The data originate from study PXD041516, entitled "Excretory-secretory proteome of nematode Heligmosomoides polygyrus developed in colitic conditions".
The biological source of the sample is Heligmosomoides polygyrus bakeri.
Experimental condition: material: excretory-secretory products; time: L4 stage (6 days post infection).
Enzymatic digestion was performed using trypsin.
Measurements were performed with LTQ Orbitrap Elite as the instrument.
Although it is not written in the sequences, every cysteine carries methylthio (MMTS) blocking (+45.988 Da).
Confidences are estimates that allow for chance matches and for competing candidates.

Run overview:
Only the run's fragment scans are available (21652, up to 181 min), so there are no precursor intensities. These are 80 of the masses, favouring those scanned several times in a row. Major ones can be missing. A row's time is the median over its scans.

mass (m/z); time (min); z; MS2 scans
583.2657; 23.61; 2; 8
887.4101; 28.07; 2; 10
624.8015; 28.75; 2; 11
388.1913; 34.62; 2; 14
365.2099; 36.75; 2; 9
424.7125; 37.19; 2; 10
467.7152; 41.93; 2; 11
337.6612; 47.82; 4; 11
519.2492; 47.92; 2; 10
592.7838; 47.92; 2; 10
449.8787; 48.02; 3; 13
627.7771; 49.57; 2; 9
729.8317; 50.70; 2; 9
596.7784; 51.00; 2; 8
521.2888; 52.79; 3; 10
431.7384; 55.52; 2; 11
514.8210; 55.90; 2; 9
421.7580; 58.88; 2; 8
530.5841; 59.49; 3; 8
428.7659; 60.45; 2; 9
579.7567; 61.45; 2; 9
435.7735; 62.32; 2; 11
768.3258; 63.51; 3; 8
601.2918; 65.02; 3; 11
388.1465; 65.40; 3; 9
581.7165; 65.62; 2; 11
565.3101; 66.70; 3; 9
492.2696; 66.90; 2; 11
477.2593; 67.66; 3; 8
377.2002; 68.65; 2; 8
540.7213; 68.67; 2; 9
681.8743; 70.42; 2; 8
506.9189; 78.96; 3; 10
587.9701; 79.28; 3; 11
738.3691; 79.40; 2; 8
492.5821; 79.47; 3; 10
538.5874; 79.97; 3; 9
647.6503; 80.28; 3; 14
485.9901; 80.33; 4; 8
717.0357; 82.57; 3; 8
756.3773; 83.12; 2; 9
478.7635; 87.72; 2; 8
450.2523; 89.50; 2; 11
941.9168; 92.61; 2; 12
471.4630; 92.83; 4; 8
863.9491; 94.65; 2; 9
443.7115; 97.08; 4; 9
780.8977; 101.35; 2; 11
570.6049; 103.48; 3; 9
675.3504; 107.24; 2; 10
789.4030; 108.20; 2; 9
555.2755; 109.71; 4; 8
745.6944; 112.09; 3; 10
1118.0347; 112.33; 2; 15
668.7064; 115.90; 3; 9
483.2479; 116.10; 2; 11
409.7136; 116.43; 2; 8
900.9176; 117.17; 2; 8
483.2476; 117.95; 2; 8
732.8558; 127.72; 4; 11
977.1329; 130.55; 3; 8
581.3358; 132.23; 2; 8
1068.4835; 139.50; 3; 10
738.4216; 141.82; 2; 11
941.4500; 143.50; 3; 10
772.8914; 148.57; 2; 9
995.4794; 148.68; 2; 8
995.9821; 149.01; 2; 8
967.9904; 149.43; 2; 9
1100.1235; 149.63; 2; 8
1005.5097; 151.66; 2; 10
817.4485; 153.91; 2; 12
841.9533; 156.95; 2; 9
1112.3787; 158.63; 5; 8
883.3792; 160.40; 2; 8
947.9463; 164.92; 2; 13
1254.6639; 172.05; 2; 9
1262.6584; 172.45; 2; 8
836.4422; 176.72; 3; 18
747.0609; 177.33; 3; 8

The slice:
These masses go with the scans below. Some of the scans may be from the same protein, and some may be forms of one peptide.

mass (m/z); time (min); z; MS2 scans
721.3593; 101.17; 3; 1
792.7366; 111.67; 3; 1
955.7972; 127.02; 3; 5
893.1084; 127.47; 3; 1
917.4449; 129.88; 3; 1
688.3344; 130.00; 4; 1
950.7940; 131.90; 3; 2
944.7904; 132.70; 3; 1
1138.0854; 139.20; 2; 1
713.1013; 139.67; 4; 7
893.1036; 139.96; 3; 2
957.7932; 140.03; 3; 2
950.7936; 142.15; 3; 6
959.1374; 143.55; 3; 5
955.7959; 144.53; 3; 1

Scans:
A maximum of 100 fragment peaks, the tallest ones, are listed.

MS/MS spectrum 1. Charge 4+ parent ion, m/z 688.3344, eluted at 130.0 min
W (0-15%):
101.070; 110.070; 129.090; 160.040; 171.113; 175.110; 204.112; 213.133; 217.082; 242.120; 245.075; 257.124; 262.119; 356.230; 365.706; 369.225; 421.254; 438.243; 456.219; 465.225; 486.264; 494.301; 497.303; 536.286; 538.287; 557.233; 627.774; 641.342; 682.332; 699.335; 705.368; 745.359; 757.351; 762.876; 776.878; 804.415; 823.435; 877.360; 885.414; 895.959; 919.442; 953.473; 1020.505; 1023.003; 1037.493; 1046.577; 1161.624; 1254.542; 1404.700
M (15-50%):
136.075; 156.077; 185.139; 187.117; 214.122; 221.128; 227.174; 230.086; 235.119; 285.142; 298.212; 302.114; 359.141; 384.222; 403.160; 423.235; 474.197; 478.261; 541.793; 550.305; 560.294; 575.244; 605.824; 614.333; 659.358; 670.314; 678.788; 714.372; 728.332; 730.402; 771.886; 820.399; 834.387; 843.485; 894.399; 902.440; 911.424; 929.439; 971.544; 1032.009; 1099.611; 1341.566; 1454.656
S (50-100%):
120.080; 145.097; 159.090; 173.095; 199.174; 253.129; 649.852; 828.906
Labelled peaks:
156.08 → y1 +H
253.13 → y2 +P
423.24 → y4 +GL
560.29 → y5 +H
659.36 → y6 +V
730.40 → y7 +A
365.71 → y7 2+
843.49 → y8 +L
971.54 → y9 +Q
1099.61 → y10 +Q
550.31 → y10 2+
614.33 → y11 2+ +Q
649.85 → y12 2+ +A
714.37 → y13 2+ +E
771.89 → y14 2+ +D
828.91 → y15 2+ +N
902.44 → y16 2+ +F
1032.01 → y19 2+ +GTT
173.10 → b2 +TA
474.20 → b4 +WD
575.24 → b5 +T
745.36 → b7 +LG
235.12 → y2-H2O
541.79 → y10-NH3 2+
605.82 → y11-NH3 2+
641.34 → y12-NH3 2+
705.37 → y13-H2O 2+
762.88 → y14-H2O 2+
820.40 → y15-NH3 2+
1023.00 → y19-H2O 2+
557.23 → b5-H2O
670.31 → b6-H2O
929.44 → b9-H2O
145.10 → a2
171.11 → internal LG
217.08 → internal DT
245.08 → internal DE
257.12 → internal QQ
262.12 → internal FN
302.11 → internal WD
403.16 → internal WDT
421.25 → internal LAVH
456.22 → internal AQQQ
101.07 → imm. Q
110.07 → imm. H
120.08 → imm. F
159.09 → imm. W
Peptide matches:
1. TAWDTLGTTFNDEAQQQLAVHGLPH (0.99)
Protein: GLOBIN domain-containing protein (HPBE_LOCUS7986, A0A183FL83)

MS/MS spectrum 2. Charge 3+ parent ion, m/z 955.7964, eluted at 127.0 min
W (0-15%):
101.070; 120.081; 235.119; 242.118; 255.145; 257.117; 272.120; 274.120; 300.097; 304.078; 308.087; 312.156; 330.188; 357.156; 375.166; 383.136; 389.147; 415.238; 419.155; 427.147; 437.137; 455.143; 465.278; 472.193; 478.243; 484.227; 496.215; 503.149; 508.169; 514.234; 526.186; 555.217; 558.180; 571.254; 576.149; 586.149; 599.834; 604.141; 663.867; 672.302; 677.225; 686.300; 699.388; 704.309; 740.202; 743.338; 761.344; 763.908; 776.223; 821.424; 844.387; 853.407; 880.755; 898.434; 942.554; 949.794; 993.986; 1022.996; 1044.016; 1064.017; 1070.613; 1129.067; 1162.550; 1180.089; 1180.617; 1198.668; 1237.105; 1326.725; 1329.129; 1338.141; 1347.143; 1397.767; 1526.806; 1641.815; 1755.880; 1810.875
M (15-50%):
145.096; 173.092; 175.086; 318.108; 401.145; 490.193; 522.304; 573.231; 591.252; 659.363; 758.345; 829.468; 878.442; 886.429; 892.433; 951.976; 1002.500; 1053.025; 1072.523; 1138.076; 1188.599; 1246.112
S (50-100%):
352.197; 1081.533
Labelled peaks:
255.15 → y2 +HV
352.20 → y3 +P
465.28 → y4 +L
522.30 → y5 +G
659.36 → y6 +H
330.19 → y6 2+
829.47 → y8 +AV
415.24 → y8 2+
942.55 → y9 +L
1070.61 → y10 +Q
1198.67 → y11 +Q
599.83 → y11 2+
1326.73 → y12 +Q
663.87 → y12 2+
1397.77 → y13 +A
699.39 → y13 2+
1526.81 → y14 +E
763.91 → y14 2+
821.42 → y15 2+ +D
1755.88 → y16 +N
878.44 → y16 2+
951.98 → y17 2+ +F
1002.50 → y18 2+ +T
1053.03 → y19 2+ +T
1081.53 → y20 2+ +G
1138.08 → y21 2+ +L
1188.60 → y22 2+ +T
1246.11 → y23 2+ +D
1347.14 → y24 2+ +W[+15.9949]
898.43 → y24 3+
173.09 → b2 +TA
375.17 → b3 +W[+15.9949]
490.19 → b4 +D
761.34 → b7 +TLG
993.99 → y18-NH3 2+
1044.02 → y19-H2O 2+
1072.52 → y20-H2O 2+
1129.07 → y21-H2O 2+
1180.09 → y22-NH3 2+
1237.11 → y23-H2O 2+
1338.14 → y24-H2O 2+
357.16 → b3-H2O
573.23 → b5-H2O
743.34 → b7-H2O
844.39 → b8-H2O
145.10 → a2
949.79 → prec-H2O 3+
235.12 → internal PH
274.12 → internal AW[+15.9949]
318.11 → internal W[+15.9949]D
389.15 → internal AW[+15.9949]D
401.15 → internal W[+15.9949]DT-H2O
419.16 → internal W[+15.9949]DT
101.07 → imm. Q
120.08 → imm. F
Peptide matches:
1. TAW[+15.9949]DTLGTTFNDEAQQQLAVHGLPHV (0.90)
Protein: GLOBIN domain-containing protein (HPBE_LOCUS7986, A0A183FL83)

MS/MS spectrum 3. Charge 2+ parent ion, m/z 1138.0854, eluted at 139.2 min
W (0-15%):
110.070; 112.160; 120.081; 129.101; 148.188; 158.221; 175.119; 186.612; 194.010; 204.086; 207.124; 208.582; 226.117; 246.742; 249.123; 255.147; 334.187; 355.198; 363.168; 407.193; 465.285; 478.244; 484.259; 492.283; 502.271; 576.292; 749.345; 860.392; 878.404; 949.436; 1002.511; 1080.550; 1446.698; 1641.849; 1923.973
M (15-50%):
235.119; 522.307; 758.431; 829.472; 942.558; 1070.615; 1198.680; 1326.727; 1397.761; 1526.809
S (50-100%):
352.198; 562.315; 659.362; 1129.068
Compared with scan 2, the neutral mass is about 590.21 Da lighter. The peaks in common include that scan's y8, y9, y10, y11, y12, y13, y14 and y18 2+.
Labelled peaks:
255.15 → y2 +HV
352.20 → y3 +P
465.29 → y4 +L
522.31 → y5 +G
659.36 → y6 +H
758.43 → y7 +V
829.47 → y8 +A
942.56 → y9 +L
1070.62 → y10 +Q
1198.68 → y11 +Q
1326.73 → y12 +Q
1397.76 → y13 +A
1526.81 → y14 +E
1641.85 → y15 +D
1002.51 → y18 2+ +TFN
749.35 → b7
878.40 → b8 +E
949.44 → b9 +A
1446.70 → b13
1923.97 → b18
334.19 → y3-H2O
355.20 → b4-H2O
502.27 → b5-H2O
860.39 → b8-H2O
1129.07 → prec-H2O 2+
207.12 → internal PH-CO
235.12 → internal PH
249.12 → internal TF
363.17 → internal TFN
407.19 → internal GTTF
110.07 → imm. H
120.08 → imm. F
Peptide matches:
1. LGTTFNDEAQQQLAVHGLPHV (0.90)
Protein: GLOBIN domain-containing protein (HPBE_LOCUS7986, A0A183FL83)

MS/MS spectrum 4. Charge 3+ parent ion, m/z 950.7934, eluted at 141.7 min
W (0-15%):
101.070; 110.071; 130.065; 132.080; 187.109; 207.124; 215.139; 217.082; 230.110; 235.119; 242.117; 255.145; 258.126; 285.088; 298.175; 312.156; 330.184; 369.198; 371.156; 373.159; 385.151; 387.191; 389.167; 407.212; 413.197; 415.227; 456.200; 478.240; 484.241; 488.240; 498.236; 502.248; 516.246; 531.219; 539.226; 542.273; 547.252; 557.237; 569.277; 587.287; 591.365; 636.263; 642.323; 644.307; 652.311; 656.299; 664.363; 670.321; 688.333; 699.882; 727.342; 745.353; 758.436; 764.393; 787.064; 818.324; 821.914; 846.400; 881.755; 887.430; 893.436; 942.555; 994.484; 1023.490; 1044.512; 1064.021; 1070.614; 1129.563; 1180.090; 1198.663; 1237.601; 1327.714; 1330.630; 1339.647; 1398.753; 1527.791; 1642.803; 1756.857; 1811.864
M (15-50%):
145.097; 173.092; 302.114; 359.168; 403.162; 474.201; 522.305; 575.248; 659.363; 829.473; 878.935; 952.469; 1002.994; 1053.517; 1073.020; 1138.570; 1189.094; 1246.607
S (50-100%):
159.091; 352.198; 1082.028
Relative to scan 2, this peptide measures about 15.01 Da lighter. The peaks in common include that scan's y3, y5, y6, y6 2+, y8, y9, y10 and y11. Shifted by that mass, divided by the ion's charge: that scan's y24 2+ to 1339.65, y24 3+ to 893.44.
Labelled peaks:
255.15 → y2 +HV
352.20 → y3 +P
522.31 → y5 +GL
659.36 → y6 +H
330.18 → y6 2+
758.44 → y7 +V
829.47 → y8 +A
942.56 → y9 +L
1070.61 → y10 +Q
1198.66 → y11 +Q
1327.71 → y12 +Q[+0.9840]
664.36 → y12 2+
1398.75 → y13 +A
699.88 → y13 2+
1527.79 → y14 +E
764.39 → y14 2+
1642.80 → y15 +D
821.91 → y15 2+
1756.86 → y16 +N
878.94 → y16 2+
952.47 → y17 2+ +F
1002.99 → y18 2+ +T
1053.52 → y19 2+ +T
1082.03 → y20 2+ +G
1138.57 → y21 2+ +L
1189.09 → y22 2+ +T
1246.61 → y23 2+ +D
1339.65 → y24 2+ +W
893.44 → y24 3+
173.09 → b2 +TA
359.17 → b3 +W
474.20 → b4 +D
575.25 → b5 +T
688.33 → b6 +L
745.35 → b7 +G
846.40 → b8 +T
994.48 → y18-NH3 2+
1044.51 → y19-H2O 2+
1073.02 → y20-H2O 2+
1129.56 → y21-H2O 2+
1180.09 → y22-H2O 2+
1237.60 → y23-H2O 2+
1330.63 → y24-H2O 2+
557.24 → b5-H2O
670.32 → b6-H2O
727.34 → b7-H2O
145.10 → a2
547.25 → a5
207.12 → internal PH-CO
215.14 → internal TL
217.08 → internal DT
235.12 → internal PH
258.13 → internal AW
302.11 → internal WD
385.15 → internal WDT-H2O
387.19 → internal DTLG
403.16 → internal WDT
516.25 → internal WDTL
101.07 → imm. Q
110.07 → imm. H
159.09 → imm. W
Peptide matches:
1. TAWDTLGTTFNDEAQ[+0.9840]QQLAVHGLPHV (0.90)
2. TAWDTLGTTFNDEAQQ[+0.9840]QLAVHGLPHV (0.05)
The peaks do not settle the modification site.
Protein: GLOBIN domain-containing protein (HPBE_LOCUS7986, A0A183FL83)

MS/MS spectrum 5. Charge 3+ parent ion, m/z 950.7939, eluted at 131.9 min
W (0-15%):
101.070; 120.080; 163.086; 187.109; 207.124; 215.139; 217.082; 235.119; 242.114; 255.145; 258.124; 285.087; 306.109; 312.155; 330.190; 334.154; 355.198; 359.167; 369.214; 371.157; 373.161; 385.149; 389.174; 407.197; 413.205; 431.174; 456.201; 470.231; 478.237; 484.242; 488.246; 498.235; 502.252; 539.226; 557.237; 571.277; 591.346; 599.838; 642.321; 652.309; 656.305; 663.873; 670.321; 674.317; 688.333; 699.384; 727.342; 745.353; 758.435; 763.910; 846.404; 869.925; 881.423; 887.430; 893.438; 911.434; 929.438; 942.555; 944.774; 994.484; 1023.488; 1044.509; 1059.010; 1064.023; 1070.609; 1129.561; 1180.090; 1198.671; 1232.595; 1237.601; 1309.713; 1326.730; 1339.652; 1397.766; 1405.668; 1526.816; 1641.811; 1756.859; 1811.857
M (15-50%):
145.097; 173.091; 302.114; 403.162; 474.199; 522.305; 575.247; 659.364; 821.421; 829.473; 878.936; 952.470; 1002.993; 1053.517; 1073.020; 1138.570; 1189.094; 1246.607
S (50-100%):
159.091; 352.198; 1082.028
The same precursor as scan 4, but 10 min earlier. A modification may sit on another residue here, which would move the fragments between the two sites. Recurring here: scan 4's y18 2+, y19 2+, y20 2+, y21 2+, y22 2+, y23 2+, y24 2+ and y24 3+.
Labelled peaks:
255.15 → y2 +HV
352.20 → y3 +P
522.31 → y5 +GL
659.36 → y6 +H
758.44 → y7 +V
829.47 → y8 +A
942.56 → y9 +L
1070.61 → y10 +Q
1198.67 → y11 +Q
599.84 → y11 2+
1326.73 → y12 +Q
663.87 → y12 2+
1397.77 → y13 +A
699.38 → y13 2+
1526.82 → y14 +E
763.91 → y14 2+
821.42 → y15 2+ +D
1756.86 → y16 +N[+0.9840]
878.94 → y16 2+
952.47 → y17 2+ +F
1002.99 → y18 2+ +T
1053.52 → y19 2+ +T
1082.03 → y20 2+ +G
1138.57 → y21 2+ +L
1189.09 → y22 2+ +T
1246.61 → y23 2+ +D
1339.65 → y24 2+ +W
893.44 → y24 3+
173.09 → b2 +TA
474.20 → b4 +WD
575.25 → b5 +T
688.33 → b6 +L
745.35 → b7 +G
846.40 → b8 +T
1309.71 → y12-NH3
869.93 → y16-H2O 2+
994.48 → y18-NH3 2+
1044.51 → y19-H2O 2+
1073.02 → y20-H2O 2+
1129.56 → y21-H2O 2+
1180.09 → y22-H2O 2+
1237.60 → y23-H2O 2+
557.24 → b5-H2O
670.32 → b6-H2O
727.34 → b7-H2O
929.44 → b9-H2O
145.10 → a2
207.12 → internal PH-CO
215.14 → internal TL
217.08 → internal DT
235.12 → internal PH
258.12 → internal AW
302.11 → internal WD
385.15 → internal WDT-H2O
403.16 → internal WDT
101.07 → imm. Q
120.08 → imm. F
159.09 → imm. W
Peptide matches:
1. TAWDTLGTTFN[+0.9840]DEAQQQLAVHGLPHV (0.99)
Protein: GLOBIN domain-containing protein (HPBE_LOCUS7986, A0A183FL83)

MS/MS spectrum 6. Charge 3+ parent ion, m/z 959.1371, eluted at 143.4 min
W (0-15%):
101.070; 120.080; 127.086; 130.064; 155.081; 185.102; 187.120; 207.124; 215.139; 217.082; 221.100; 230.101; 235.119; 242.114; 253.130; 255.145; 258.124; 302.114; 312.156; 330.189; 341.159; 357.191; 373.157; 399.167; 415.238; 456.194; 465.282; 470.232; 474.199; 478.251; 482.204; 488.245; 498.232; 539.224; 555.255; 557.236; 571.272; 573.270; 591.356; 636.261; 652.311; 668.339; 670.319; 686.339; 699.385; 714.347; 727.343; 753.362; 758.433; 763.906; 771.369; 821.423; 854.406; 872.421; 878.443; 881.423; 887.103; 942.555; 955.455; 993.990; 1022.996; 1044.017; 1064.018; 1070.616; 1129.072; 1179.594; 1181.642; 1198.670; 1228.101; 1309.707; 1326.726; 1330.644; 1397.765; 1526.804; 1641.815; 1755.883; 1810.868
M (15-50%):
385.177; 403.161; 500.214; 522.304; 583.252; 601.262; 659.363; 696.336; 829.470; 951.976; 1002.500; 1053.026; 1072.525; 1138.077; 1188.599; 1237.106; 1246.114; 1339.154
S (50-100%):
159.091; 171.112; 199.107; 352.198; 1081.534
Compared with scan 2, this peptide measures about 10.02 Da heavier. Recurring here: scan 2's y16 2+, y17 2+, y18 2+, y19 2+, y20 2+, y21 2+, y22 2+ and y23 2+. Shifted by that mass: scan 2's b4 to 500.21, b7 to 771.37.
Labelled peaks:
255.15 → y2 +HV
352.20 → y3 +P
465.28 → y4 +L
522.30 → y5 +G
659.36 → y6 +H
330.19 → y6 2+
758.43 → y7 +V
829.47 → y8 +A
415.24 → y8 2+
942.56 → y9 +L
1070.62 → y10 +Q
1198.67 → y11 +Q
1326.73 → y12 +Q
1397.77 → y13 +A
699.39 → y13 2+
1526.80 → y14 +E
763.91 → y14 2+
821.42 → y15 2+ +D
1755.88 → y16 +N
878.44 → y16 2+
951.98 → y17 2+ +F
1002.50 → y18 2+ +T
1053.03 → y19 2+ +T
1081.53 → y20 2+ +G
1138.08 → y21 2+ +L
1188.60 → y22 2+ +T
1246.11 → y23 2+ +D
1339.15 → y24 2+ +W
199.11 → b2 +[+26.0157]-TA
500.21 → b4 +WD
601.26 → b5 +T
714.35 → b6 +L
771.37 → b7 +G
872.42 → b8 +T
1181.64 → y11-NH3
1309.71 → y12-NH3
993.99 → y18-NH3 2+
1044.02 → y19-H2O 2+
1072.53 → y20-H2O 2+
1129.07 → y21-H2O 2+
1179.59 → y22-H2O 2+
1237.11 → y23-H2O 2+
1330.64 → y24-NH3 2+
482.20 → b4-H2O
583.25 → b5-H2O
696.34 → b6-H2O
753.36 → b7-H2O
854.41 → b8-H2O
955.46 → b9-H2O
171.11 → a2
357.19 → a3
573.27 → a5
207.12 → internal PH-CO
215.14 → internal TL
217.08 → internal DT
235.12 → internal PH
258.12 → internal AW
302.11 → internal WD
403.16 → internal WDT
474.20 → internal AWDT
101.07 → imm. Q
120.08 → imm. F
159.09 → imm. W
Peptide matches:
1. [+26.0157]-TAWDTLGTTFNDEAQQQLAVHGLPHV (0.85)
Protein: GLOBIN domain-containing protein (HPBE_LOCUS7986, A0A183FL83)

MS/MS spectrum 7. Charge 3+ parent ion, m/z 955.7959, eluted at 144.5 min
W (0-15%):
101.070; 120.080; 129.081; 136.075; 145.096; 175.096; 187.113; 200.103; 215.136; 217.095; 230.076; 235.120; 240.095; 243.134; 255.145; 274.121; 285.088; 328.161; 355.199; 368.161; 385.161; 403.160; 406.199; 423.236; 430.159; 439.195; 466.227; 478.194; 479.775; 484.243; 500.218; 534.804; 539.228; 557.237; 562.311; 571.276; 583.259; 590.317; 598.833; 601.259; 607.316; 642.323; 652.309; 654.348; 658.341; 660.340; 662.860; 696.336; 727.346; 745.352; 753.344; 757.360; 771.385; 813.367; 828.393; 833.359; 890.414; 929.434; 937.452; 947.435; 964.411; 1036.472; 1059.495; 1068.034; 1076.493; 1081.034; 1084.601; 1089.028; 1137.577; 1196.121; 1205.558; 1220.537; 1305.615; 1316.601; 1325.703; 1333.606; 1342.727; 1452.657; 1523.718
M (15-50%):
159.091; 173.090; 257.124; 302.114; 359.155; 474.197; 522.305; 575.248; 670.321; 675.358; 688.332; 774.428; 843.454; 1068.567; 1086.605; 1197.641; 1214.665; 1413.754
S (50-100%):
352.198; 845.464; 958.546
Same precursor as scan 2, but 18 min later. A modification may sit on another residue here, which would move the fragments between the two sites. The peaks in common include scan 2's b2, y2, y3 and y5.
Labelled peaks:
255.15 → y2 +HV
352.20 → y3 +P
522.31 → y5 +GL
675.36 → y6 +H[+15.9949]
774.43 → y7 +V
845.46 → y8 +A
423.24 → y8 2+
958.55 → y9 +L
479.78 → y9 2+
1086.61 → y10 +Q
1214.67 → y11 +Q
1342.73 → y12 +Q
1413.75 → y13 +A
173.09 → b2 +TA
474.20 → b4 +WD
575.25 → b5 +T
688.33 → b6 +L
745.35 → b7 +G
947.44 → b9 +TT
1197.64 → y11-NH3
1325.70 → y12-NH3
1081.03 → y20-NH3 2+
1137.58 → y21-NH3 2+
557.24 → b5-H2O
670.32 → b6-H2O
727.35 → b7-H2O
828.39 → b8-H2O
929.43 → b9-H2O
1076.49 → b10-H2O
145.10 → a2
660.34 → a6
200.10 → internal AQ
230.08 → internal ND
235.12 → internal PH
257.12 → internal QQ
274.12 → internal WD-CO
302.11 → internal WD
328.16 → internal AQQ
403.16 → internal WDT
430.16 → internal NDEA
478.19 → internal TFND
101.07 → imm. Q
120.08 → imm. F
159.09 → imm. W
Peptide matches:
1. TAWDTLGTTFNDEAQQQLAVH[+15.9949]GLPHV (0.90)
Protein: GLOBIN domain-containing protein (HPBE_LOCUS7986, A0A183FL83)

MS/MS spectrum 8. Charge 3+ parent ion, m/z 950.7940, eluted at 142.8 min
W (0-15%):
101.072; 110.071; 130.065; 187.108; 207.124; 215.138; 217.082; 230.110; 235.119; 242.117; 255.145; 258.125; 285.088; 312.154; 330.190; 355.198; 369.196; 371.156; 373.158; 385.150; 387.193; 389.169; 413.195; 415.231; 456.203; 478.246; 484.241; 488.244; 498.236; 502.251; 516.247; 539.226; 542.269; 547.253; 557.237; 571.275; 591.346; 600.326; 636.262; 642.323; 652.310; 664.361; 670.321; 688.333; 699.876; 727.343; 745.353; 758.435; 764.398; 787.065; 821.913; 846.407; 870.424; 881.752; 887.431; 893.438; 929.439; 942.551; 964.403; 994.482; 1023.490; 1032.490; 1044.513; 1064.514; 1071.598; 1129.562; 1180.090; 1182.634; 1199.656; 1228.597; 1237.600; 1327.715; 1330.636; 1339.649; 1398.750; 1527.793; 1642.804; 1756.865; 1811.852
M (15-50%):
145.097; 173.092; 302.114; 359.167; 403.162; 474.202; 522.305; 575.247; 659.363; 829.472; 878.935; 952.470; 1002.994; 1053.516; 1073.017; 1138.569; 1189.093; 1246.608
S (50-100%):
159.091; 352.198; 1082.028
The same precursor as scan 5, but 11 min later. A modification may sit on another residue here, which would move the fragments between the two sites. Shared peaks include that scan's y18 2+, y19 2+, y20 2+, y21 2+, y22 2+, y23 2+, y24 2+ and y24 3+.
Labelled peaks:
255.15 → y2 +HV
352.20 → y3 +P
522.31 → y5 +GL
659.36 → y6 +H
758.44 → y7 +V
829.47 → y8 +A
942.55 → y9 +L
1071.60 → y10 +Q[+0.9840]
1199.66 → y11 +Q
600.33 → y11 2+
1327.72 → y12 +Q
664.36 → y12 2+
1398.75 → y13 +A
699.88 → y13 2+
1527.79 → y14 +E
764.40 → y14 2+
821.91 → y15 2+ +D
1756.87 → y16 +N
878.94 → y16 2+
952.47 → y17 2+ +F
1002.99 → y18 2+ +T
1053.52 → y19 2+ +T
1082.03 → y20 2+ +G
1138.57 → y21 2+ +L
1189.09 → y22 2+ +T
1246.61 → y23 2+ +D
1339.65 → y24 2+ +W
893.44 → y24 3+
173.09 → b2 +TA
474.20 → b4 +WD
575.25 → b5 +T
688.33 → b6 +L
745.35 → b7 +G
846.41 → b8 +T
1182.63 → y11-NH3
870.42 → y16-NH3 2+
994.48 → y18-NH3 2+
1044.51 → y19-H2O 2+
1073.02 → y20-H2O 2+
1129.56 → y21-H2O 2+
1180.09 → y22-H2O 2+
1237.60 → y23-H2O 2+
1330.64 → y24-H2O 2+
557.24 → b5-H2O
670.32 → b6-H2O
727.34 → b7-H2O
929.44 → b9-H2O
145.10 → a2
547.25 → a5
207.12 → internal PH-CO
215.14 → internal TL
217.08 → internal DT
235.12 → internal PH
258.13 → internal AW
302.11 → internal WD
385.15 → internal WDT-H2O
403.16 → internal WDT
516.25 → internal WDTL
101.07 → imm. Q
110.07 → imm. H
159.09 → imm. W
Peptide matches:
1. TAWDTLGTTFNDEAQQQ[+0.9840]LAVHGLPHV (0.98)
Protein: GLOBIN domain-containing protein (HPBE_LOCUS7986, A0A183FL83)

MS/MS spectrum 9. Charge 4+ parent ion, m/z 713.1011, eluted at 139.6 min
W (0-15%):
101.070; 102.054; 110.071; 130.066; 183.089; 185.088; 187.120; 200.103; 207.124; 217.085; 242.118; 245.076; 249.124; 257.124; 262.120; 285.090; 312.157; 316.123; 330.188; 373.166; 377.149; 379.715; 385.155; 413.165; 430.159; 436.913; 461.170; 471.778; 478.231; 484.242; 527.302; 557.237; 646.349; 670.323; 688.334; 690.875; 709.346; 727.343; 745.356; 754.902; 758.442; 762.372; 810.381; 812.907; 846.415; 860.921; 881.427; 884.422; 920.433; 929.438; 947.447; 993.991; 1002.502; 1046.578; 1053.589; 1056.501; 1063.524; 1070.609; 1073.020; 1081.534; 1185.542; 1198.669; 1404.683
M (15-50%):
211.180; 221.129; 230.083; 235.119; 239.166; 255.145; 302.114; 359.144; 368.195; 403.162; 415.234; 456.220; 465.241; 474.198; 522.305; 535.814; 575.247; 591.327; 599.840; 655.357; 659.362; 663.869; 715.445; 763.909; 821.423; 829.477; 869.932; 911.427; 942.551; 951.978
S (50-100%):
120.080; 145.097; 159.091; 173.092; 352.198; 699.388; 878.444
Compared with scan 4, the neutral mass is about 0.98 Da lighter. Recurring here: scan 4's y5, y6, y6 2+, y7, y8, y9, y10 and y11. Shifted by that mass, divided by the ion's charge: that scan's y12 2+ to 663.87, y13 2+ to 699.39, y14 2+ to 763.91, y15 2+ to 821.42, y16 2+ to 878.44.
Labelled peaks:
255.15 → y2 +HV
352.20 → y3 +P
522.31 → y5 +GL
659.36 → y6 +H
330.19 → y6 2+
758.44 → y7 +V
379.72 → y7 2+
829.48 → y8 +A
415.23 → y8 2+
942.55 → y9 +L
471.78 → y9 2+
1070.61 → y10 +Q
535.81 → y10 2+
1198.67 → y11 +Q
599.84 → y11 2+
663.87 → y12 2+ +Q
699.39 → y13 2+ +A
763.91 → y14 2+ +E
821.42 → y15 2+ +D
878.44 → y16 2+ +N
951.98 → y17 2+ +F
1002.50 → y18 2+ +T
1081.53 → y20 2+ +GT
173.09 → b2 +TA
474.20 → b4 +WD
575.25 → b5 +T
688.33 → b6 +L
745.36 → b7 +G
947.45 → b9 +TT
1053.59 → y10-NH3
527.30 → y10-NH3 2+
591.33 → y11-NH3 2+
655.36 → y12-NH3 2+
690.88 → y13-NH3 2+
754.90 → y14-H2O 2+
812.91 → y15-NH3 2+
869.93 → y16-NH3 2+
993.99 → y18-NH3 2+
1073.02 → y20-NH3 2+
557.24 → b5-H2O
670.32 → b6-H2O
727.34 → b7-H2O
929.44 → b9-H2O
145.10 → a2
200.10 → internal AQ
207.12 → internal PH-CO
221.13 → internal TF-CO
235.12 → internal PH
245.08 → internal DE
249.12 → internal TF
257.12 → internal QQ
262.12 → internal FN
302.11 → internal WD
377.15 → internal FND
403.16 → internal WDT
430.16 → internal NDEA
456.22 → internal AQQQ
101.07 → imm. Q
102.05 → imm. E
110.07 → imm. H
120.08 → imm. F
159.09 → imm. W
Peptide matches:
1. TAWDTLGTTFNDEAQQQLAVHGLPHV (0.99)
Protein: GLOBIN domain-containing protein (HPBE_LOCUS7986, A0A183FL83)

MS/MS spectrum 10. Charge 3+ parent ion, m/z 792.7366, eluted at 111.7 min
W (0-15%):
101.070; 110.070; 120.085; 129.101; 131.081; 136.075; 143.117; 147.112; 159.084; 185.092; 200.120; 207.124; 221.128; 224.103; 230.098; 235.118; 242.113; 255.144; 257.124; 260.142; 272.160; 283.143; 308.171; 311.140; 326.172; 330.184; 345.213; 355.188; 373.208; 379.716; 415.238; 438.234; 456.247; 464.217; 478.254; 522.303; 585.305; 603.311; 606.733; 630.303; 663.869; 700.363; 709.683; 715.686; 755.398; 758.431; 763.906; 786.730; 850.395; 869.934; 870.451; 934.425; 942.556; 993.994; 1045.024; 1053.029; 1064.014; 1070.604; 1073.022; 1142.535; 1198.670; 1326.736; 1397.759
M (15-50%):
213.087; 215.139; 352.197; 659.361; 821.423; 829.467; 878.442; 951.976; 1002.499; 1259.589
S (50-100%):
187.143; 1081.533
Relative to scan 3, this peptide measures about 101.03 Da heavier. The peaks in common include that scan's y7, y8, y9, y10, y11, y12, y13 and y18 2+. Moved by the same mass: that scan's b7 to 850.40 (b8 here).
Labelled peaks:
255.14 → y2 +HV
352.20 → y3 +P
522.30 → y5 +GL
659.36 → y6 +H
330.18 → y6 2+
758.43 → y7 +V
379.72 → y7 2+
829.47 → y8 +A
415.24 → y8 2+
942.56 → y9 +L
1070.60 → y10 +Q
1198.67 → y11 +Q
1326.74 → y12 +Q
663.87 → y12 2+
1397.76 → y13 +A
763.91 → y14 2+ +E
821.42 → y15 2+ +D
878.44 → y16 2+ +N
951.98 → y17 2+ +F
1002.50 → y18 2+ +T
1053.03 → y19 2+ +T
1081.53 → y20 2+ +G
215.14 → b2 +TL
272.16 → b3 +G
373.21 → b4 +T
850.40 → b8
755.40 → y14-NH3 2+
869.93 → y16-NH3 2+
993.99 → y18-NH3 2+
1073.02 → y20-NH3 2+
456.25 → b5-H2O
603.31 → b6-H2O
187.14 → a2
345.21 → a4
786.73 → prec-H2O 3+
207.12 → internal PH-CO
235.12 → internal PH
257.12 → internal QQ
308.17 → internal AVH
101.07 → imm. Q
110.07 → imm. H
Peptide matches:
1. TLGTTFNDEAQQQLAVHGLPHV (0.99)
Protein: GLOBIN domain-containing protein (HPBE_LOCUS7986, A0A183FL83)

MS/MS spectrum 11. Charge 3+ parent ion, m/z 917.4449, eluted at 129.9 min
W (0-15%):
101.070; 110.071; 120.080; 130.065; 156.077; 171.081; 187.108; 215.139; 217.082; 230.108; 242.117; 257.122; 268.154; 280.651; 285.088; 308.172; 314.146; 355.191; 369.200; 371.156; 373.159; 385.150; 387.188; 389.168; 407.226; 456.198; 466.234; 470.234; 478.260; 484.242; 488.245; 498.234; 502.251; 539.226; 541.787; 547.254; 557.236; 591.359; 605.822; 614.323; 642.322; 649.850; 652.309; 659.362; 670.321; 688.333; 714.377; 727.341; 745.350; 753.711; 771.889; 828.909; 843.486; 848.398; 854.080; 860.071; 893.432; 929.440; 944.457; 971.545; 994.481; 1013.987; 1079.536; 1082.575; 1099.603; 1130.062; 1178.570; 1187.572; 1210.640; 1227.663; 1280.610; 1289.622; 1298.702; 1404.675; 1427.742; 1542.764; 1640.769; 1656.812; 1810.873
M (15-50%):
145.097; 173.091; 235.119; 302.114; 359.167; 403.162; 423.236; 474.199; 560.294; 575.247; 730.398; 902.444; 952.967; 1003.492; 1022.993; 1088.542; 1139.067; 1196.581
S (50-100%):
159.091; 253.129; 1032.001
The same neutral mass as scan 1, in a different charge state and at about the same time. Recurring here: that scan's y9, y10, y12 2+, y13 2+, y14 2+, y15 2+, y16 2+ and y19 2+.
Labelled peaks:
156.08 → y1 +H
253.13 → y2 +P
423.24 → y4 +GL
560.29 → y5 +H
280.65 → y5 2+
659.36 → y6 +V
730.40 → y7 +A
843.49 → y8 +L
971.55 → y9 +Q
1099.60 → y10 +Q
1227.66 → y11 +Q
1298.70 → y12 +A
649.85 → y12 2+
1427.74 → y13 +E
714.38 → y13 2+
1542.76 → y14 +D
771.89 → y14 2+
1656.81 → y15 +N
828.91 → y15 2+
902.44 → y16 2+ +F
952.97 → y17 2+ +T
1003.49 → y18 2+ +T
1032.00 → y19 2+ +G
1088.54 → y20 2+ +L
1139.07 → y21 2+ +T
1196.58 → y22 2+ +D
1289.62 → y23 2+ +W
173.09 → b2 +TA
359.17 → b3 +W
474.20 → b4 +D
575.25 → b5 +T
688.33 → b6 +L
745.35 → b7 +G
235.12 → y2-H2O
1082.58 → y10-NH3
541.79 → y10-NH3 2+
1210.64 → y11-NH3
605.82 → y11-NH3 2+
893.43 → y16-H2O 2+
944.46 → y17-NH3 2+
994.48 → y18-H2O 2+
1022.99 → y19-H2O 2+
1079.54 → y20-H2O 2+
1130.06 → y21-H2O 2+
1187.57 → y22-H2O 2+
1280.61 → y23-H2O 2+
557.24 → b5-H2O
670.32 → b6-H2O
727.34 → b7-H2O
929.44 → b9-H2O
145.10 → a2
547.25 → a5
215.14 → internal TL
217.08 → internal DT
257.12 → internal QQ
302.11 → internal WD
308.17 → internal AVH
385.15 → internal WDT-H2O
387.19 → internal DTLG
403.16 → internal WDT
101.07 → imm. Q
110.07 → imm. H
120.08 → imm. F
159.09 → imm. W
Peptide matches:
1. TAWDTLGTTFNDEAQQQLAVHGLPH (0.99)
Protein: GLOBIN domain-containing protein (HPBE_LOCUS7986, A0A183FL83)

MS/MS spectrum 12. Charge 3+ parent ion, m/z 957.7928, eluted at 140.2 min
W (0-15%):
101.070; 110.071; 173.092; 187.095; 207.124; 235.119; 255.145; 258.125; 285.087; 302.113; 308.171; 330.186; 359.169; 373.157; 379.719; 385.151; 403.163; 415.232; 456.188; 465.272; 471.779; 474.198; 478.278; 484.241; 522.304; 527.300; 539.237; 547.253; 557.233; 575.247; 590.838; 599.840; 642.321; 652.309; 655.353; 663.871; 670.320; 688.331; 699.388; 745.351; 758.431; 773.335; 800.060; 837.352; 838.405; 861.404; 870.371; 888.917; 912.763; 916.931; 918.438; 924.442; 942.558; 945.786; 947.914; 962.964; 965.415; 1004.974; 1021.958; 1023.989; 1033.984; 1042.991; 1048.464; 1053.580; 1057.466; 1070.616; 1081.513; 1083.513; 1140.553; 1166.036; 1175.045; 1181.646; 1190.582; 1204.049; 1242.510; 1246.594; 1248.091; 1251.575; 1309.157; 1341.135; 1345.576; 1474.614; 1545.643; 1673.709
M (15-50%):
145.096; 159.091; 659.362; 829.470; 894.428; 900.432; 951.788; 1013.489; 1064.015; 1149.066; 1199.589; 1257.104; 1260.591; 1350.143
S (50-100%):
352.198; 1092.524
Relative to scan 9, the neutral mass is about 21.98 Da heavier. Recurring here: scan 9's y7 2+, y8, y9, y9 2+, y10, y11 2+, y12 2+ and y13 2+. Shifted by that mass, divided by the ion's charge: that scan's y17 2+ to 962.96, y18 2+ to 1013.49, y20 2+ to 1092.52.
Labelled peaks:
255.15 → y2 +HV
352.20 → y3 +P
522.30 → y5 +GL
659.36 → y6 +H
330.19 → y6 2+
758.43 → y7 +V
379.72 → y7 2+
829.47 → y8 +A
942.56 → y9 +L
471.78 → y9 2+
1070.62 → y10 +Q
599.84 → y11 2+ +Q
663.87 → y12 2+ +Q
699.39 → y13 2+ +A
962.96 → y17 2+
1013.49 → y18 2+ +T
1064.02 → y19 2+ +T
1092.52 → y20 2+ +G
1149.07 → y21 2+ +L
1199.59 → y22 2+ +T
1257.10 → y23 2+ +D
838.41 → y23 3+
1350.14 → y24 2+ +W
900.43 → y24 3+
173.09 → b2 +TA
359.17 → b3 +W
474.20 → b4 +D
575.25 → b5 +T
688.33 → b6 +L
745.35 → b7 +G
1345.58 → b12
1474.61 → b13 +E
1545.64 → b14 +A
1673.71 → b15 +Q
1204.05 → b22 2+
1260.59 → b23 2+ +L
1053.58 → y10-NH3
527.30 → y10-NH3 2+
1181.65 → y11-NH3
655.35 → y12-NH3 2+
1004.97 → y18-NH3 2+
1083.51 → y20-H2O 2+
1140.55 → y21-NH3 2+
1190.58 → y22-H2O 2+
1248.09 → y23-H2O 2+
1341.14 → y24-H2O 2+
456.19 → b4-H2O
557.23 → b5-H2O
670.32 → b6-H2O
1251.58 → b23-H2O 2+
145.10 → a2
547.25 → a5
951.79 → prec-H2O 3+
207.12 → internal PH-CO
235.12 → internal PH
258.13 → internal AW
302.11 → internal WD
308.17 → internal AVH
385.15 → internal WDT-H2O
403.16 → internal WDT
101.07 → imm. Q
110.07 → imm. H
159.09 → imm. W
Peptide matches:
1. TAWDTLGTTFNDEAQQQLAVHGLPHV with a sodium ion in place of a proton (+21.982 Da); the site is not settled (0.90)
Protein: GLOBIN domain-containing protein (HPBE_LOCUS7986, A0A183FL83)

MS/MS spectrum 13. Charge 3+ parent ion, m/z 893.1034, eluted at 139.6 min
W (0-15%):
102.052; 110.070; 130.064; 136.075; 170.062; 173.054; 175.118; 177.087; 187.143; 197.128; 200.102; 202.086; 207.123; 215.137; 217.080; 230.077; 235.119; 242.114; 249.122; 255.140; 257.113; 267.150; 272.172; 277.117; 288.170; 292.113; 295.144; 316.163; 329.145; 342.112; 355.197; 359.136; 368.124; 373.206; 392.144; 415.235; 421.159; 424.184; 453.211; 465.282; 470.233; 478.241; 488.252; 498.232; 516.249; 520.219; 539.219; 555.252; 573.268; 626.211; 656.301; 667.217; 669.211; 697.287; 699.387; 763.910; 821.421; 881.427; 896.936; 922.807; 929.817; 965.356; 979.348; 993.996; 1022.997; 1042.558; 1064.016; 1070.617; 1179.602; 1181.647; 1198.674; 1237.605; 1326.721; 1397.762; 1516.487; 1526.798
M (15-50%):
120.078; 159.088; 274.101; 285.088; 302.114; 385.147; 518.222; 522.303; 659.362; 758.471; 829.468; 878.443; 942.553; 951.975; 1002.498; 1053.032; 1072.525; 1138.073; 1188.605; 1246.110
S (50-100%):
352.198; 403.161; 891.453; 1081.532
Against scan 9, the neutral mass is about 172.09 Da lighter. Shared peaks include that scan's y11, y13 2+, y14 2+, y15 2+, y16 2+, y17 2+, y18 2+ and y20 2+. Shifted by that mass: that scan's b4 to 302.11 (b2 here), b5 to 403.16 (b3 here), b6 to 516.25 (b4 here), b7 to 573.27 (b5 here).
Labelled peaks:
352.20 → y3 +PHV
465.28 → y4 +L
522.30 → y5 +G
659.36 → y6 +H
829.47 → y8 +AV
415.24 → y8 2+
942.55 → y9 +L
1070.62 → y10 +Q
1198.67 → y11 +Q
1326.72 → y12 +Q
1397.76 → y13 +A
699.39 → y13 2+
1526.80 → y14 +E
763.91 → y14 2+
821.42 → y15 2+ +D
878.44 → y16 2+ +N
951.98 → y17 2+ +F
1002.50 → y18 2+ +T
1053.03 → y19 2+ +T
1081.53 → y20 2+ +G
1138.07 → y21 2+ +L
1188.61 → y22 2+ +T
1246.11 → y23 2+ +D
302.11 → b2 +WD
403.16 → b3 +T
516.25 → b4 +L
573.27 → b5 +G
1181.65 → y11-NH3
994.00 → y18-NH3 2+
1072.53 → y20-H2O 2+
1179.60 → y22-H2O 2+
1237.61 → y23-NH3 2+
385.15 → b3-H2O
498.23 → b4-H2O
555.25 → b5-H2O
656.30 → b6-H2O
488.25 → a4
200.10 → internal AQ
207.12 → internal PH-CO
217.08 → internal DT
230.08 → internal ND
235.12 → internal PH
249.12 → internal TF
329.15 → internal EAQ
373.21 → internal TLGT
110.07 → imm. H
Peptide matches:
1. WDTLGTTFNDEAQQQLAVHGLPHV (0.99)
Protein: GLOBIN domain-containing protein (HPBE_LOCUS7986, A0A183FL83)

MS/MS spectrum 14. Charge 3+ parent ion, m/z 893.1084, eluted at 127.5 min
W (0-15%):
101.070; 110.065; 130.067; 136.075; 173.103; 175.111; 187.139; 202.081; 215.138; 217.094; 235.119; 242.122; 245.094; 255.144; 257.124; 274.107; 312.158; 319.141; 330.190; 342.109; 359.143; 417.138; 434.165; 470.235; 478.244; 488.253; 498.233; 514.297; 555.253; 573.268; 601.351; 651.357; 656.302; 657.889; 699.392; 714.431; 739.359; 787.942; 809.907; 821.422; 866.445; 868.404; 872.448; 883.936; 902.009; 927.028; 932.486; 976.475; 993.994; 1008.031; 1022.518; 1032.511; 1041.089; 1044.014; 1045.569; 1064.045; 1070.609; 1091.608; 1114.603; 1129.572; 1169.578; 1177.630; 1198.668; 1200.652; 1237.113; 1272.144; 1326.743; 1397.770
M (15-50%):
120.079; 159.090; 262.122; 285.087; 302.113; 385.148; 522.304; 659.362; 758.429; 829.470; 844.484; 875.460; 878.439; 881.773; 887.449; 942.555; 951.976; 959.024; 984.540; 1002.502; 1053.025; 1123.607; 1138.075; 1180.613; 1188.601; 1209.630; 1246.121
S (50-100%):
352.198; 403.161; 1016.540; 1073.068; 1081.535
Same precursor as scan 13, but 12 min earlier. The peaks in common include that scan's y16 2+, y17 2+, y18 2+, y19 2+, y20 2+, y21 2+, y22 2+ and y23 2+.
Labelled peaks:
255.14 → y2 +HV
352.20 → y3 +P
522.30 → y5 +GL
659.36 → y6 +H
330.19 → y6 2+
758.43 → y7 +V
829.47 → y8 +A
942.56 → y9 +L
1070.61 → y10 +Q
1198.67 → y11 +Q
1397.77 → y13 +AQ
699.39 → y13 2+
821.42 → y15 2+ +DE
878.44 → y16 2+ +N
951.98 → y17 2+ +F
1002.50 → y18 2+ +T
1053.03 → y19 2+ +T
1081.54 → y20 2+ +G
1138.08 → y21 2+ +L
1188.60 → y22 2+ +T
1246.12 → y23 2+ +D
302.11 → b2 +WD
403.16 → b3 +T
573.27 → b5 +LG
993.99 → y18-NH3 2+
1044.01 → y19-H2O 2+
1129.57 → y21-NH3 2+
1237.11 → y23-H2O 2+
385.15 → b3-H2O
498.23 → b4-H2O
555.25 → b5-H2O
656.30 → b6-H2O
215.14 → internal TL
235.12 → internal PH
257.12 → internal QQ
101.07 → imm. Q
120.08 → imm. F
159.09 → imm. W
Peptide matches:
1. WDTLGTTFNDEAQQQLAVHGLPHV (0.99)
Protein: GLOBIN domain-containing protein (HPBE_LOCUS7986, A0A183FL83)

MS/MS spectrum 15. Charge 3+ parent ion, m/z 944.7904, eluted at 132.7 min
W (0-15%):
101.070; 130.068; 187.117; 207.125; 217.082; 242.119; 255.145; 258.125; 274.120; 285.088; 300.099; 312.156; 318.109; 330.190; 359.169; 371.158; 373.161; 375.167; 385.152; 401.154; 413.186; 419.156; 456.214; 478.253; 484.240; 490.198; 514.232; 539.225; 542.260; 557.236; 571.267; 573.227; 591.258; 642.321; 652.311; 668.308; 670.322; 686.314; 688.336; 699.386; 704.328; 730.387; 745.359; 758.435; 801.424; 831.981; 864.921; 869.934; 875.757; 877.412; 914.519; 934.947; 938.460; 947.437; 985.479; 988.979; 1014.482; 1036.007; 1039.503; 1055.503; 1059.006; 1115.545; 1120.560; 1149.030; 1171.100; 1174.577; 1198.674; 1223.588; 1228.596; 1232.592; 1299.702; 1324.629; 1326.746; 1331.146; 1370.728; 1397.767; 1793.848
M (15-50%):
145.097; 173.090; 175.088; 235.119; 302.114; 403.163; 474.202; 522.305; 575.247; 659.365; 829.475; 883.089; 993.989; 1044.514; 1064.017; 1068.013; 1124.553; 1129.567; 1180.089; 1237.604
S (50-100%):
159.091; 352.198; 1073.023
Compared with scan 9, the neutral mass is about 17.03 Da lighter. Recurring here: that scan's y3, y5, y6, y6 2+, y7, y8, y11 and y13 2+. Shifted by that mass, divided by the ion's charge: that scan's y16 2+ to 869.93, y18 2+ to 993.99, y20 2+ to 1073.02.
Labelled peaks:
255.15 → y2 +HV
352.20 → y3 +P
522.31 → y5 +GL
659.37 → y6 +H
330.19 → y6 2+
758.44 → y7 +V
829.48 → y8 +A
1198.67 → y11 +QQL
1326.75 → y12 +Q
1397.77 → y13 +A
699.39 → y13 2+
869.93 → y16 2+ +N[-17.0265]DE
993.99 → y18 2+ +TF
1044.51 → y19 2+ +T
1073.02 → y20 2+ +G
1129.57 → y21 2+ +L
1180.09 → y22 2+ +T
1237.60 → y23 2+ +D
173.09 → b2 +TA
359.17 → b3 +W
474.20 → b4 +D
575.25 → b5 +T
688.34 → b6 +L
745.36 → b7 +G
947.44 → b9 +TT
934.95 → y17-NH3 2+
985.48 → y18-NH3 2+
1036.01 → y19-NH3 2+
1064.02 → y20-H2O 2+
1120.56 → y21-H2O 2+
1171.10 → y22-H2O 2+
1228.60 → y23-H2O 2+
557.24 → b5-H2O
670.32 → b6-H2O
1232.59 → b23-NH3 2+
145.10 → a2
207.13 → internal PH-CO
217.08 → internal DT
235.12 → internal PH
258.13 → internal AW
274.12 → internal WD-CO
302.11 → internal WD
385.15 → internal WDT-H2O
403.16 → internal WDT
101.07 → imm. Q
159.09 → imm. W
Peptide matches:
1. TAWDTLGTTFN[-17.0265]DEAQQQLAVHGLPHV (0.70)
Protein: GLOBIN domain-containing protein (HPBE_LOCUS7986, A0A183FL83), if the peptide is right

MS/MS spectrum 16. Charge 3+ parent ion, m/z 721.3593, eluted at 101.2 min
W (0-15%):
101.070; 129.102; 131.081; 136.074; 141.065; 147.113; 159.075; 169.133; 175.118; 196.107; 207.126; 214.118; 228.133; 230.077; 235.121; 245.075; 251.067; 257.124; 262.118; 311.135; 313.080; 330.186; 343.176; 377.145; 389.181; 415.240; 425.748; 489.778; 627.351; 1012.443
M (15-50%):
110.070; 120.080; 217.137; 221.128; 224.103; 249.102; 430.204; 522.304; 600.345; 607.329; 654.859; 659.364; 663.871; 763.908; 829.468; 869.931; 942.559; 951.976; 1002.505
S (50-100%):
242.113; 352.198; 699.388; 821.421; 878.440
Compared with scan 3, the neutral mass is about 113.10 Da lighter. Recurring here: that scan's y3, y5, y6, y8, y9 and y18 2+.
Labelled peaks:
352.20 → y3 +PHV
522.30 → y5 +GL
659.36 → y6 +H
330.19 → y6 2+
829.47 → y8 +AV
415.24 → y8 2+
942.56 → y9 +L
663.87 → y12 2+ +QQQ
699.39 → y13 2+ +A
763.91 → y14 2+ +E
821.42 → y15 2+ +D
878.44 → y16 2+ +N
951.98 → y17 2+ +F
1002.51 → y18 2+ +T
159.08 → b2 +GT
869.93 → y16-NH3 2+
141.07 → b2-H2O
242.11 → b3-H2O
389.18 → b4-H2O
131.08 → a2
207.13 → internal PH-CO
230.08 → internal ND
235.12 → internal PH
245.08 → internal DE
257.12 → internal QQ
262.12 → internal FN
377.15 → internal FND
101.07 → imm. Q
110.07 → imm. H
120.08 → imm. F
Peptide matches:
1. GTTFNDEAQQQLAVHGLPHV (0.99)
Protein: GLOBIN domain-containing protein (HPBE_LOCUS7986, A0A183FL83)

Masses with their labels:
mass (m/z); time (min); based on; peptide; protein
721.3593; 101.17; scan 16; GTTFNDEAQQQLAVHGLPHV; GLOBIN domain-containing protein (A0A183FL83)
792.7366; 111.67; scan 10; TLGTTFNDEAQQQLAVHGLPHV; GLOBIN domain-containing protein (A0A183FL83)
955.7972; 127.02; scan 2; TAW[+15.9949]DTLGTTFNDEAQQQLAVHGLPHV; GLOBIN domain-containing protein (A0A183FL83)
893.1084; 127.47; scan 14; WDTLGTTFNDEAQQQLAVHGLPHV; GLOBIN domain-containing protein (A0A183FL83)
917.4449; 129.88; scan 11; TAWDTLGTTFNDEAQQQLAVHGLPH; GLOBIN domain-containing protein (A0A183FL83)
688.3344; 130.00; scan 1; TAWDTLGTTFNDEAQQQLAVHGLPH; GLOBIN domain-containing protein (A0A183FL83)
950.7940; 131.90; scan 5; TAWDTLGTTFN[+0.9840]DEAQQQLAVHGLPHV; GLOBIN domain-containing protein (A0A183FL83)
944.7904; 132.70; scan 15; TAWDTLGTTFN[-17.0265]DEAQQQLAVHGLPHV (uncertain); GLOBIN domain-containing protein (A0A183FL83), if the peptide is right
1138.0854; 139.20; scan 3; LGTTFNDEAQQQLAVHGLPHV; GLOBIN domain-containing protein (A0A183FL83)
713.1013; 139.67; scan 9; TAWDTLGTTFNDEAQQQLAVHGLPHV; GLOBIN domain-containing protein (A0A183FL83)
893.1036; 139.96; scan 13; WDTLGTTFNDEAQQQLAVHGLPHV; GLOBIN domain-containing protein (A0A183FL83)
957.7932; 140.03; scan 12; TAWDTLGTTFNDEAQQQLAVHGLPHV with a sodium ion in place of a proton (+21.982 Da) (unlocalised); GLOBIN domain-containing protein (A0A183FL83)
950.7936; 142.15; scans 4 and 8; TAWDTLGTTFNDEAQQQ[+0.9840]LAVHGLPHV; GLOBIN domain-containing protein (A0A183FL83)
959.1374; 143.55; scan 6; [+26.0157]-TAWDTLGTTFNDEAQQQLAVHGLPHV; GLOBIN domain-containing protein (A0A183FL83)
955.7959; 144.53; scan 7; TAWDTLGTTFNDEAQQQLAVH[+15.9949]GLPHV; GLOBIN domain-containing protein (A0A183FL83)

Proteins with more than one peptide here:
- Scans 1, 2, 3, 4, 5, 6, 7, 8, 9, 10, 11, 12, 13, 14 and 16: 6 peptides of GLOBIN domain-containing protein (HPBE_LOCUS7986, A0A183FL83). These scans cover residues 123-148 of its 148 residues. Scan 15 may belong here too.